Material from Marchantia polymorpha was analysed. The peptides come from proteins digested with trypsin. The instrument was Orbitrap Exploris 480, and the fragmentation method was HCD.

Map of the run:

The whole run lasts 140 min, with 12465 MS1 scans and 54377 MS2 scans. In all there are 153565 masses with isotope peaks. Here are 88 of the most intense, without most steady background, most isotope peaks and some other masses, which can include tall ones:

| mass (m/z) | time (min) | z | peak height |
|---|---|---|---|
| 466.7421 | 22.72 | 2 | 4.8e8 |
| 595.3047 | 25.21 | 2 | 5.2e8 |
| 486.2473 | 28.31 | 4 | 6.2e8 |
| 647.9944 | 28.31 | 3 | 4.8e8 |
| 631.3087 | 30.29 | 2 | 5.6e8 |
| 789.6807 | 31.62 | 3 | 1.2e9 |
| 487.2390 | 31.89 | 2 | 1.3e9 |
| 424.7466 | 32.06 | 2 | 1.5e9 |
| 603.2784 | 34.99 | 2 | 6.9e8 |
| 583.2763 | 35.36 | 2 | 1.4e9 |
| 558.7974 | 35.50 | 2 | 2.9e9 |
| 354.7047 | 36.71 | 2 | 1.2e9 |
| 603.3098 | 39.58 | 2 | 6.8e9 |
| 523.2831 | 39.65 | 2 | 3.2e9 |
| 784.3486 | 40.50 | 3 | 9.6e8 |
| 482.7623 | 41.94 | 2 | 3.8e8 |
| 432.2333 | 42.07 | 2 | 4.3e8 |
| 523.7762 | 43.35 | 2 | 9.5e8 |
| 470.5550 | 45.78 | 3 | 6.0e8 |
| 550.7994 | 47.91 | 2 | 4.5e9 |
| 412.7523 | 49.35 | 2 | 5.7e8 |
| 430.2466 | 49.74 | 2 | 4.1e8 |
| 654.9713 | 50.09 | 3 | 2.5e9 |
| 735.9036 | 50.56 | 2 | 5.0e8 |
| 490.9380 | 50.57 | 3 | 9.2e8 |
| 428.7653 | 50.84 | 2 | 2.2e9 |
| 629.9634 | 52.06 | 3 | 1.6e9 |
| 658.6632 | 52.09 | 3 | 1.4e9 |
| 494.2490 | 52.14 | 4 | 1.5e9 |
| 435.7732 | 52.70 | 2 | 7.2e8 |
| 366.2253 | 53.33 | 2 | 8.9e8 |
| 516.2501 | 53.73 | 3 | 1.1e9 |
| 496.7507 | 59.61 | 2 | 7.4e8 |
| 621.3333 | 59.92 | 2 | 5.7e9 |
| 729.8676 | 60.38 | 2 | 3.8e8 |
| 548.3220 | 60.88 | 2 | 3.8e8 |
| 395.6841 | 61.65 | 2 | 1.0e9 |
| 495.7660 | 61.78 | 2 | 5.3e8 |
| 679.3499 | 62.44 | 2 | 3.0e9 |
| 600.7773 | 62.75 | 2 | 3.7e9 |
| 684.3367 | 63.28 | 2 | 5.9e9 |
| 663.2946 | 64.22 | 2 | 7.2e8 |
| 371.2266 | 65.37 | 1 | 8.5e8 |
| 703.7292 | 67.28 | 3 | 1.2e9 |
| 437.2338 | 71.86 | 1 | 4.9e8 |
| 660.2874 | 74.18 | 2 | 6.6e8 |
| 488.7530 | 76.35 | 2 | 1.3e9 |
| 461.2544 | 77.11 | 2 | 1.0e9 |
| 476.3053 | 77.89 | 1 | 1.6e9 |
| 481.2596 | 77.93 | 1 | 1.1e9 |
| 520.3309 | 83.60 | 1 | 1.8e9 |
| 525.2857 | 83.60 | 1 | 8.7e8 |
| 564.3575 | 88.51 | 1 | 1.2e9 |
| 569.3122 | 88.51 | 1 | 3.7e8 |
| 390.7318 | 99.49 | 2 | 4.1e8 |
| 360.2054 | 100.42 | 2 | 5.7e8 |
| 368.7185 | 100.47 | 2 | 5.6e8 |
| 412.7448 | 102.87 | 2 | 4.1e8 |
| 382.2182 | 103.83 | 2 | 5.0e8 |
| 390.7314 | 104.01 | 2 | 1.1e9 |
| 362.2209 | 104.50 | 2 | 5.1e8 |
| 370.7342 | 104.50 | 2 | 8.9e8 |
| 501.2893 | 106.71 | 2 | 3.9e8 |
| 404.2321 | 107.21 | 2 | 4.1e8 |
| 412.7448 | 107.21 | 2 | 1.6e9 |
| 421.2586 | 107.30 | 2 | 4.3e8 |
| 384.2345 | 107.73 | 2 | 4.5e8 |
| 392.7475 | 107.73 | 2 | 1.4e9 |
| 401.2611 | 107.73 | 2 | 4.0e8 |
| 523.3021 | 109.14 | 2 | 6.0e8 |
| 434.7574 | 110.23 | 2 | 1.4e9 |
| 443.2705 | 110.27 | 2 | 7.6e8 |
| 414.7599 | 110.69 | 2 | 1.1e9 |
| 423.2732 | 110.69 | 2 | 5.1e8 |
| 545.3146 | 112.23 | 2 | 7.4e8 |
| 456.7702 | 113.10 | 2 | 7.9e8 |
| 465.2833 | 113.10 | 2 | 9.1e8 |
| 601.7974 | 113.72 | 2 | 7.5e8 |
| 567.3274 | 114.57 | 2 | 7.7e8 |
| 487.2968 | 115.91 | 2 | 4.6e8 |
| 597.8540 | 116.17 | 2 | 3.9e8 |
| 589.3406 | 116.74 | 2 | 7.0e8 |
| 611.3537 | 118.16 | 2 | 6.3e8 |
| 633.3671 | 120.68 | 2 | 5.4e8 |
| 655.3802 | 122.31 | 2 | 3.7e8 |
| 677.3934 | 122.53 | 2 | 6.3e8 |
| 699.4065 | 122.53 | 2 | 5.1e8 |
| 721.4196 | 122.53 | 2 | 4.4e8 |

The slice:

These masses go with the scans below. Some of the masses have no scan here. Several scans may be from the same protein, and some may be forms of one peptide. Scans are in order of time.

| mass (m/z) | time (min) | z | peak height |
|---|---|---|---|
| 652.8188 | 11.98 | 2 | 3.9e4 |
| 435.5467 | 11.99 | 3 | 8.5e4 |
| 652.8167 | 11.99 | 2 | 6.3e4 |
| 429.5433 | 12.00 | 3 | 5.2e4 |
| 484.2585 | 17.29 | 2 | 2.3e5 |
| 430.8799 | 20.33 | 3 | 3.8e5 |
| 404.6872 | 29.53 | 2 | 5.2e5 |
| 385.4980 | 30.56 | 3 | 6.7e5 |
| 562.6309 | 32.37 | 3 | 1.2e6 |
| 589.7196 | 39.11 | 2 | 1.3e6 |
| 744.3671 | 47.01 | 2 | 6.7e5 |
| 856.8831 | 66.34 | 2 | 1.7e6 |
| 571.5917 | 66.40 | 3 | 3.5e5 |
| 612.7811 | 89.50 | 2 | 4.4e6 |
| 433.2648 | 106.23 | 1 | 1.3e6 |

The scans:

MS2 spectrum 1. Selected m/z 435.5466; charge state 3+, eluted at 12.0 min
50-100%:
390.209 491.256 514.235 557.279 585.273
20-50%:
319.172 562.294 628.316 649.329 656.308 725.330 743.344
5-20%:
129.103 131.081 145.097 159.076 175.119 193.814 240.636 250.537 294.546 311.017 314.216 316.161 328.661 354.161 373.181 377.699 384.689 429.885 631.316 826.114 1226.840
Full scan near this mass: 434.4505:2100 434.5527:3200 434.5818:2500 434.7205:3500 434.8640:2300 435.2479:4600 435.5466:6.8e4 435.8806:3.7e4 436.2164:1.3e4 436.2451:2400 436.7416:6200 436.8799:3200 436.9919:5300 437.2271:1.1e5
Top hit: RGEGGGAASATAGSR
Confidence: 99%
From: DNA topoisomerase I (AXG93_1247s1150, A0A176WPS1)
Fragment assignments: 131.081 = internal-AS-CO | 159.076 = internal-AS | 175.119 = y_1 | 316.161 = y_7-H2O 2+ | 319.172 = y_3 | 328.661 = b_8 2+ | 373.181 = y_4-NH3 | 390.209 = y_4 | 491.256 = y_5 | 514.235 = b_6 | 557.279 = a_7 | 562.294 = y_6 | 585.273 = b_7 | 628.316 = a_8 | 631.316 = y_7-H2O | 649.329 = y_7 | 656.308 = b_8 | 725.330 = b_9-H2O | 743.344 = b_9

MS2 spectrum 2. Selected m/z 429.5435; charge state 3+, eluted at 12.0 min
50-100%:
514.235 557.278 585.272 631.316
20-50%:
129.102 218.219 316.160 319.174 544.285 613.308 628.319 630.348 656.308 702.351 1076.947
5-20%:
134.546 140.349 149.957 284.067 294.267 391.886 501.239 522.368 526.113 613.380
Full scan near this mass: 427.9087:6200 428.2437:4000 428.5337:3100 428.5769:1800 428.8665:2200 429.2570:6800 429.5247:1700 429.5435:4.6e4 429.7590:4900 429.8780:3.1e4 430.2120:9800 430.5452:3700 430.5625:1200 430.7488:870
Top hit: RGEGGGAASAT(-h2o)AGSR
Confidence: 30%
From: DNA topoisomerase I (AXG93_1247s1150, A0A176WPS1), if the peptide is right
Fragment assignments: 316.160 = y_7 2+ | 319.174 = y_3 | 514.235 = b_6 | 544.285 = y_6 | 557.278 = a_7 | 585.272 = b_7 | 613.308 = y_7-H2O | 631.316 = y_7 | 656.308 = b_8 | 702.351 = y_8

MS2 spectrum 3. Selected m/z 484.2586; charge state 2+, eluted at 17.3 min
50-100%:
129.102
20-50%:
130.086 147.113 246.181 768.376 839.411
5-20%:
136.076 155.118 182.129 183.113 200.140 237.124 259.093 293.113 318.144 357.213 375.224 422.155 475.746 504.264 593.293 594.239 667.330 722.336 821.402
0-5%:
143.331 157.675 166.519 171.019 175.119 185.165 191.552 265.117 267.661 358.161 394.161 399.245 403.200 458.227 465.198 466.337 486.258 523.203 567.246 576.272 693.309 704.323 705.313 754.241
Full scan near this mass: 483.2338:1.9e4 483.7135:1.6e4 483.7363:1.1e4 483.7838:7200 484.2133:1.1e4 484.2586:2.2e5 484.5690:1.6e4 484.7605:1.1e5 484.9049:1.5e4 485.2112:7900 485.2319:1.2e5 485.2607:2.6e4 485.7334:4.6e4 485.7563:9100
Top hit: KATYEEVK
Confidence: 99%
From: Glyceraldehyde-3-phosphate dehydrogenase (AXG93_2557s1040, A0A176WTL8)
Fragment assignments: 129.102 = y_1-H2O | 130.086 = y_1-NH3 | 136.076 = imm(Y) | 147.113 = y_1 | 182.129 = b_2-H2O | 183.113 = b_2-NH3 | 200.140 = b_2 | 237.124 = internal-TY-CO | 246.181 = y_2 | 259.093 = internal-EE | 265.117 = internal-TY | 293.113 = internal-YE | 357.213 = y_3-H2O | 358.161 = internal-EEV | 375.224 = y_3 | 394.161 = internal-TYE | 422.155 = internal-YEE | 465.198 = internal-ATYE | 475.746 = p-NH3 2+ | 486.258 = y_4-H2O | 504.264 = y_4 | 523.203 = internal-TYEE | 576.272 = b_5-NH3 | 593.293 = b_5 | 667.330 = y_5 | 704.323 = b_6-H2O | 705.313 = b_6-NH3 | 722.336 = b_6 | 768.376 = y_6 | 821.402 = b_7 | 839.411 = y_7

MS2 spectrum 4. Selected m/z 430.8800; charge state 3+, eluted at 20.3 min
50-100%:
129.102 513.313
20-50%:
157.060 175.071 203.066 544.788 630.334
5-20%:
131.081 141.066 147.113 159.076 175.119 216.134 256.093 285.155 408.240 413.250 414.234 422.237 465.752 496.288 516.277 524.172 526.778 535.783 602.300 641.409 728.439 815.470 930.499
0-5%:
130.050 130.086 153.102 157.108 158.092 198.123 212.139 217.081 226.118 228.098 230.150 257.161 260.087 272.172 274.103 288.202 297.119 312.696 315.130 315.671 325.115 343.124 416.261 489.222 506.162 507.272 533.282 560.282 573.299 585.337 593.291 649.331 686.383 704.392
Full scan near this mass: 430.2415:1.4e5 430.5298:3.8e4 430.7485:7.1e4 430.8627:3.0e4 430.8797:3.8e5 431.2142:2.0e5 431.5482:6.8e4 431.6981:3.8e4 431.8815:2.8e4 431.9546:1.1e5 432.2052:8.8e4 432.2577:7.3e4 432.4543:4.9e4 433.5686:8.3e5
Top hit: SDGTDSSKPQLR
Confidence: 99%
From: Uncharacterized protein (AXG93_2958s1300, A0A176VFS9)
Fragment assignments: 131.081 = internal-GT-CO | 141.066 = internal-GT-H2O | 157.108 = y_1-H2O | 158.092 = y_1-NH3 | 159.076 = internal-GT | 175.071 = a_2 | 175.119 = y_1 | 198.123 = internal-PQ-CO | 203.066 = b_2 | 216.134 = internal-SK | 217.081 = internal-TD | 226.118 = internal-PQ | 256.093 = internal-DGT-H2O | 257.161 = y_4 2+ | 260.087 = b_3 | 274.103 = internal-DGT | 288.202 = y_2 | 312.696 = y_5-NH3 2+ | 343.124 = b_4-H2O | 408.240 = y_7 2+ | 416.261 = y_3 | 465.752 = y_8 2+ | 496.288 = y_4-NH3 | 507.272 = y_9-H2O 2+ | 513.313 = y_4 | 516.277 = y_9 2+ | 535.783 = y_10-H2O 2+ | 544.788 = y_10 2+ | 593.291 = y_11-H2O 2+ | 602.300 = y_11 2+ | 641.409 = y_5 | 728.439 = y_6 | 815.470 = y_7 | 930.499 = y_8

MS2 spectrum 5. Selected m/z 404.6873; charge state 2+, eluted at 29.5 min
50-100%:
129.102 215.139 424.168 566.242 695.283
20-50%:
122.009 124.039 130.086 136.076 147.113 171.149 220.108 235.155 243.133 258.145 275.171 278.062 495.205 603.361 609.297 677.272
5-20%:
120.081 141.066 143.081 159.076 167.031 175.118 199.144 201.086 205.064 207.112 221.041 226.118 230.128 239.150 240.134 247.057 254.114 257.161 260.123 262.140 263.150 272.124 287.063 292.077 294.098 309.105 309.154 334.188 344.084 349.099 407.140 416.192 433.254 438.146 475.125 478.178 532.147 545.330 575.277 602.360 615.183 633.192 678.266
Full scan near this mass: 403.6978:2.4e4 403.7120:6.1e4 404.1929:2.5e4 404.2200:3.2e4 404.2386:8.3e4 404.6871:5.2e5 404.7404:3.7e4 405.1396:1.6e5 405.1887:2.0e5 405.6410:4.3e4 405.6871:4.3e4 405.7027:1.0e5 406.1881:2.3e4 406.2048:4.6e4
Top hit: IEAAC(mmts)QK
Confidence: 99%
From: Golgi apparatus protein 1 (MARPO_0133s0036, A0A2R6W7Q9)
Fragment assignments: 129.102 = y_1-H2O | 130.086 = y_1-NH3 | 143.081 = internal-AA | 147.113 = y_1 | 201.086 = internal-EA | 215.139 = a_2 | 221.041 = internal-AC(mmts) | 243.133 = b_2 | 254.114 = internal-EAA-H2O | 257.161 = y_2-H2O | 258.145 = y_2-NH3 | 272.124 = internal-EAA | 275.171 = y_2 | 278.062 = internal-C(mmts)Q | 292.077 = internal-AAC(mmts) | 349.099 = internal-AC(mmts)Q | 407.140 = y_3-NH3 | 424.168 = y_3 | 478.178 = y_4-NH3 | 495.205 = y_4 | 566.242 = y_5 | 677.272 = y_6-H2O | 695.283 = y_6

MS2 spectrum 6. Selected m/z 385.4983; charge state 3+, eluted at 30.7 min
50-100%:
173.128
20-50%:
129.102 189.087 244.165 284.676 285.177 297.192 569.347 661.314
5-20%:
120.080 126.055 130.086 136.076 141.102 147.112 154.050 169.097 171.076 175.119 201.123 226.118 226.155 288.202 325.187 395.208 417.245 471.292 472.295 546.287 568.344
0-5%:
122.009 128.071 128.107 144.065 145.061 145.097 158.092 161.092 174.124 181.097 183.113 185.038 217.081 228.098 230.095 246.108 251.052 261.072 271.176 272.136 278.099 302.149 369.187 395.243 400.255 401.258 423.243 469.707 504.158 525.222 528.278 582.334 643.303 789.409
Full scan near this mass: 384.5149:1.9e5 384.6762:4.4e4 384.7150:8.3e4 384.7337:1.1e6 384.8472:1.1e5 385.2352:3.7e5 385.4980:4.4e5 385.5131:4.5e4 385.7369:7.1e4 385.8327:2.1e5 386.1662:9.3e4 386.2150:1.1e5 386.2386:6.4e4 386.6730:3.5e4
Top hit: SEC(mmts)KDEELR
Confidence: 99%
From: Golgi apparatus protein 1 (MARPO_0133s0036, A0A2R6W7Q9)
Fragment assignments: 158.092 = y_1-NH3 | 175.119 = y_1 | 189.087 = a_2 | 217.081 = b_2 | 271.176 = y_2-NH3 | 288.202 = y_2 | 395.208 = y_6 2+ | 417.245 = y_3 | 469.707 = y_7 2+ | 525.222 = y_8-H2O 2+ | 528.278 = y_4-H2O | 546.287 = y_4 | 643.303 = y_5-H2O | 661.314 = y_5 | 789.409 = y_6

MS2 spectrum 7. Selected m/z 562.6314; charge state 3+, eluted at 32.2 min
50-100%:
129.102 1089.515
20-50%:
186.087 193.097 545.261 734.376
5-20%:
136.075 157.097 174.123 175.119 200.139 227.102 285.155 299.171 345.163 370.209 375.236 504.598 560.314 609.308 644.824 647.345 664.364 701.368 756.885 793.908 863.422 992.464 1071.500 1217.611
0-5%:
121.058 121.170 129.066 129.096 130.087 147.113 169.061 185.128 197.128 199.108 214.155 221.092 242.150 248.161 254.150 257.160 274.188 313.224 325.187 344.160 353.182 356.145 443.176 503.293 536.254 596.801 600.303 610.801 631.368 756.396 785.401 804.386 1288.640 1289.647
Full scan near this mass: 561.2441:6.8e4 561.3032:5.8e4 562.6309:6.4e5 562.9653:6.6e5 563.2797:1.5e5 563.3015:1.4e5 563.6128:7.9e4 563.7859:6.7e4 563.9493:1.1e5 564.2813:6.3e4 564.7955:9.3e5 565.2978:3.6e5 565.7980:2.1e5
Top hit: VGQLAKPEESSGQTVR
Confidence: 99%
From: Cytochrome b5 heme-binding domain-containing protein (AXG93_4368s1010, A0A176VZI5)
Fragment assignments: 129.102 = a_2 | 157.097 = b_2 | 175.119 = y_1 | 185.128 = internal-LA | 186.087 = internal-GQ | 199.108 = internal-PE-CO | 200.139 = internal-AK | 214.155 = internal-QL-CO | 227.102 = internal-PE | 242.150 = internal-QL | 257.160 = a_3 | 274.188 = y_2 | 285.155 = b_3 | 299.171 = internal-GQL | 313.224 = internal-LAK | 356.145 = internal-PEE | 370.209 = internal-GQLA | 375.236 = y_3 | 443.176 = internal-PEES | 503.293 = y_4 | 536.254 = y_10-H2O 2+ | 545.261 = y_10 2+ | 560.314 = y_5 | 600.303 = y_11-H2O 2+ | 609.308 = y_11 2+ | 644.824 = y_12 2+ | 647.345 = y_6 | 701.368 = y_13 2+ | 734.376 = y_7 | 756.885 = y_14-NH3 2+ | 785.401 = y_15-NH3 2+ | 793.908 = y_15 2+ | 863.422 = y_8 | 992.464 = y_9 | 1071.500 = y_10-H2O | 1089.515 = y_10 | 1217.611 = y_11 | 1288.640 = y_12 | 1289.647 = y_12 iso1

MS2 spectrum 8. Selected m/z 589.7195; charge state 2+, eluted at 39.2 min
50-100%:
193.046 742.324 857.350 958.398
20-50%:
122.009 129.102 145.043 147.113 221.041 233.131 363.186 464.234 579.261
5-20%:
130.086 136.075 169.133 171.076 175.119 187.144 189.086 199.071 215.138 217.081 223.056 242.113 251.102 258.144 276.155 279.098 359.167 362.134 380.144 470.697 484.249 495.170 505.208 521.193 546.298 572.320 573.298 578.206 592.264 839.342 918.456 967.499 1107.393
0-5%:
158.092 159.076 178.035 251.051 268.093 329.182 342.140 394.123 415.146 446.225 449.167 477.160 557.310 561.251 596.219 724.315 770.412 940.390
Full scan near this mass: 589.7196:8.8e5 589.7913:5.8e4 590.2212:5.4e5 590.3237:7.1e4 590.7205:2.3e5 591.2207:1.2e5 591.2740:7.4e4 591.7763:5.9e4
Top hit: AC(mmts)TDYDTSEK
Confidence: 99%
From: Ribosomal protein L3 (AXG93_461s1200, A0A176VDP4)
Fragment assignments: 129.102 = y_1-H2O | 130.086 = y_1-NH3 | 136.075 = imm(Y) | 147.113 = y_1 | 171.076 = internal-TS-H2O | 189.086 = internal-TS | 193.046 = a_2 | 199.071 = internal-TD-H2O | 217.081 = internal-TD | 221.041 = b_2 | 223.056 = internal-C(mmts)T-CO | 251.051 = internal-C(mmts)T | 251.102 = internal-DY-CO | 258.144 = y_2-H2O | 276.155 = y_2 | 279.098 = internal-DY | 362.134 = internal-TDY-H2O | 363.186 = y_3 | 380.144 = internal-TDY | 394.123 = internal-DYD | 446.225 = y_4-H2O | 464.234 = y_4 | 470.697 = y_8-H2O 2+ | 495.170 = internal-TDYD | 561.251 = y_5-H2O | 579.261 = y_5 | 724.315 = y_6-H2O | 742.324 = y_6 | 839.342 = y_7-H2O | 857.350 = y_7 | 940.390 = y_8-H2O | 958.398 = y_8 | 1107.393 = y_9

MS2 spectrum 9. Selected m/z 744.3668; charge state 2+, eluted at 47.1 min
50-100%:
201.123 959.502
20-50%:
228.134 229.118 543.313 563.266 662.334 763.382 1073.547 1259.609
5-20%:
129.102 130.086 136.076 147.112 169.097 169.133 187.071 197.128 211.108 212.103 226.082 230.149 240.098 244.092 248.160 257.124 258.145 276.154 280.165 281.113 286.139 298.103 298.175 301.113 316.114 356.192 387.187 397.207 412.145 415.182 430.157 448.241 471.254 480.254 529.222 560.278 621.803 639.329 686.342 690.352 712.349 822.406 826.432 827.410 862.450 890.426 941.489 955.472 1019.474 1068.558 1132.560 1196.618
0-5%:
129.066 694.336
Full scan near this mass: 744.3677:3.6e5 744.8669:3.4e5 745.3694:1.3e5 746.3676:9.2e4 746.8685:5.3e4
Top hit: VEGENPVTVDAETK
Confidence: 99%
From: Cytochrome b5 heme-binding domain-containing protein (AXG93_4368s1010, A0A176VZI5)
Fragment assignments: 129.102 = y_1-H2O | 130.086 = y_1-NH3 | 147.112 = y_1 | 169.133 = internal-PV-CO | 187.071 = internal-EG | 197.128 = internal-PV | 201.123 = a_2 | 211.108 = b_2-H2O | 212.103 = internal-NP | 226.082 = internal-EN-H2O | 229.118 = b_2 | 230.149 = y_2-H2O | 244.092 = internal-EN | 248.160 = y_2 | 258.145 = a_3 | 280.165 = internal-PVT-H2O | 286.139 = b_3 | 298.103 = internal-EGE-H2O | 298.175 = internal-PVT | 301.113 = internal-GEN | 316.114 = internal-EGE | 387.187 = a_4 | 415.182 = b_4 | 430.157 = internal-EGEN | 448.241 = y_4 | 471.254 = y_9-H2O 2+ | 480.254 = y_9 2+ | 529.222 = b_5 | 563.266 = y_5 | 662.334 = y_6 | 763.382 = y_7 | 862.450 = y_8 | 941.489 = y_9-H2O | 959.502 = y_9 | 1073.547 = y_10 | 1259.609 = y_12

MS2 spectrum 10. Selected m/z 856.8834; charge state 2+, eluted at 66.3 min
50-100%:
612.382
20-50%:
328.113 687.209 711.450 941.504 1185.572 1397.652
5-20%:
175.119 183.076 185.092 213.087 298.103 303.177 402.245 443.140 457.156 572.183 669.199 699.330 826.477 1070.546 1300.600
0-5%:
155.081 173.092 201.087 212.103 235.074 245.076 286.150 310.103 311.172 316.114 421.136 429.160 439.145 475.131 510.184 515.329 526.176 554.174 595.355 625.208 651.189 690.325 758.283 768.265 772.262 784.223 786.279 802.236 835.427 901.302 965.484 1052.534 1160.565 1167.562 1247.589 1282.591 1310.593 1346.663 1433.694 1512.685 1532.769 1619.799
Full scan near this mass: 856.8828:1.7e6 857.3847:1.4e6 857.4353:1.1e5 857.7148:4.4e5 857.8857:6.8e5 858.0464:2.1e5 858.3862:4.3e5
Top hit: EADPDDEDDVPLVQR
Confidence: 99%
From: DNA topoisomerase I (AXG93_1247s1150, A0A176WPS1)
Fragment assignments: 173.092 = a_2 | 175.119 = y_1 | 183.076 = b_2-H2O | 185.092 = internal-DP-CO | 201.087 = b_2 | 213.087 = internal-DP | 245.076 = internal-DE | 286.150 = y_2-NH3 | 298.103 = b_3-H2O | 303.177 = y_2 | 316.114 = b_3 | 328.113 = internal-DPD | 402.245 = y_3 | 443.140 = internal-DPDD | 457.156 = internal-PDDE | 475.131 = internal-DDED | 510.184 = b_5-H2O | 515.329 = y_4 | 572.183 = internal-PDDED | 595.355 = y_5-NH3 | 612.382 = y_5 | 625.208 = b_6-H2O | 687.209 = internal-PDDEDD | 690.325 = y_12-H2O 2+ | 699.330 = y_12 2+ | 711.450 = y_6 | 772.262 = b_7 | 826.477 = y_7 | 941.504 = y_8 | 1052.534 = y_9-H2O | 1070.546 = y_9 | 1167.562 = y_10-H2O | 1185.572 = y_10 | 1282.591 = y_11-H2O | 1300.600 = y_11 | 1397.652 = y_12 | 1512.685 = y_13
Likely co-fragmented peptide: M(ox)SGEC(mmts)APNVSVSVSTSHTTISGGGSR (3+, m/z 857.38): 235.074 = b_2 | 421.136 = b_4 | 835.427 = y_9 | 1160.565 = y_12 | 1247.589 = y_13 | 1346.663 = y_14 | 1433.694 = y_15 | 1532.769 = y_16 | 1619.799 = y_17

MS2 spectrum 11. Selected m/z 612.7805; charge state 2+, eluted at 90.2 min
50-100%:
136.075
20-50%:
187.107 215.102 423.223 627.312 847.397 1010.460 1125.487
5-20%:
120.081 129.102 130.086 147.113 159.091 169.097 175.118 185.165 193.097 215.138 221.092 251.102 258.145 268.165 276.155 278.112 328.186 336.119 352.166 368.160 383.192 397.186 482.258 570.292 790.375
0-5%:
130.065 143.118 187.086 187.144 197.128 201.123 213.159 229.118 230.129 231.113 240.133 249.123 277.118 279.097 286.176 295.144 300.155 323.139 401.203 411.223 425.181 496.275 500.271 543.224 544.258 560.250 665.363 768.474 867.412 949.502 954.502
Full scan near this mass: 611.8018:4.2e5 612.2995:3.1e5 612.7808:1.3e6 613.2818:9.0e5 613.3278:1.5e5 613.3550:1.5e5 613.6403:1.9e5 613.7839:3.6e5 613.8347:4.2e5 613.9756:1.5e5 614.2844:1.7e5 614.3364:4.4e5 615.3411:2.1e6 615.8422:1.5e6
Top hit: VDYGYGFFEK
Confidence: 99%
From: Ribosomal protein L3 (AXG93_461s1200, A0A176VDP4)
Fragment assignments: 120.081 = imm(F) | 129.102 = y_1-H2O | 130.086 = y_1-NH3 | 136.075 = imm(Y) | 147.113 = y_1 | 187.107 = a_2 | 193.097 = internal-YG-CO | 215.102 = b_2 | 221.092 = internal-YG | 249.123 = internal-FE-CO | 251.102 = internal-DY-CO | 258.145 = y_2-H2O | 276.155 = y_2 | 277.118 = internal-FE | 278.112 = internal-GYG | 279.097 = internal-DY | 295.144 = internal-FF | 336.119 = internal-DYG | 352.166 = internal-GFF | 368.160 = internal-YGF | 423.223 = y_3 | 425.181 = internal-GYGF | 570.292 = y_4 | 627.312 = y_5 | 790.375 = y_6 | 847.397 = y_7 | 1010.460 = y_8 | 1125.487 = y_9

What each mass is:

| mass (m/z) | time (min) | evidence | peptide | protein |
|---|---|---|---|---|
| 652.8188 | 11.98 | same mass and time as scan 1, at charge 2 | RGEGGGAASATAGSR | DNA topoisomerase I (A0A176WPS1) |
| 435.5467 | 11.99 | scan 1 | RGEGGGAASATAGSR | DNA topoisomerase I (A0A176WPS1) |
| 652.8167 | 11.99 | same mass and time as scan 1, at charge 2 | RGEGGGAASATAGSR | DNA topoisomerase I (A0A176WPS1) |
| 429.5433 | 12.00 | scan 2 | RGEGGGAASAT(-h2o)AGSR (only a guess) | DNA topoisomerase I (A0A176WPS1), if the peptide is right |
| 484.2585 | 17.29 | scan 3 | KATYEEVK | Glyceraldehyde-3-phosphate dehydrogenase (A0A176WTL8) |
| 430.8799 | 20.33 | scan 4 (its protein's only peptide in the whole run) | SDGTDSSKPQLR | Uncharacterized protein (A0A176VFS9) (rests on one peptide) |
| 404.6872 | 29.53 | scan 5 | IEAAC(mmts)QK | Golgi apparatus protein 1 (A0A2R6W7Q9) |
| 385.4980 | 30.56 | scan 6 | SEC(mmts)KDEELR | Golgi apparatus protein 1 (A0A2R6W7Q9) |
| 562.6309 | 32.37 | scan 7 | VGQLAKPEESSGQTVR | Cytochrome b5 heme-binding domain-containing protein (A0A176VZI5) |
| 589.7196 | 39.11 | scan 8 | AC(mmts)TDYDTSEK | Ribosomal protein L3 (A0A176VDP4) |
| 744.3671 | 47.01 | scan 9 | VEGENPVTVDAETK | Cytochrome b5 heme-binding domain-containing protein (A0A176VZI5) |
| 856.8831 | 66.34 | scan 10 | EADPDDEDDVPLVQR | DNA topoisomerase I (A0A176WPS1) |
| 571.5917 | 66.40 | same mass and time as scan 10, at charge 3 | EADPDDEDDVPLVQR | DNA topoisomerase I (A0A176WPS1) |
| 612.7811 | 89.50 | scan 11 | VDYGYGFFEK | Ribosomal protein L3 (A0A176VDP4) |
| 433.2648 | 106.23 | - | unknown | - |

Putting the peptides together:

- Scans 1 and 10: 2 peptides of DNA topoisomerase I (AXG93_1247s1150, A0A176WPS1). These scans cover residues 53-67 and 142-156 of its 1020 residues. Scan 2 may belong here too.
- Scans 5 and 6: 2 peptides of Golgi apparatus protein 1 (MARPO_0133s0036, A0A2R6W7Q9). These scans cover residues 136-142 and 595-603 of its 867 residues.
- Scans 7 and 9: 2 peptides of Cytochrome b5 heme-binding domain-containing protein (AXG93_4368s1010, A0A176VZI5). These scans cover residues 154-169 and 183-196 of its 199 residues.
- Scans 8 and 11: 2 peptides of Ribosomal protein L3 (AXG93_461s1200, A0A176VDP4). These scans cover residues 195-204 and 298-307 of its 389 residues.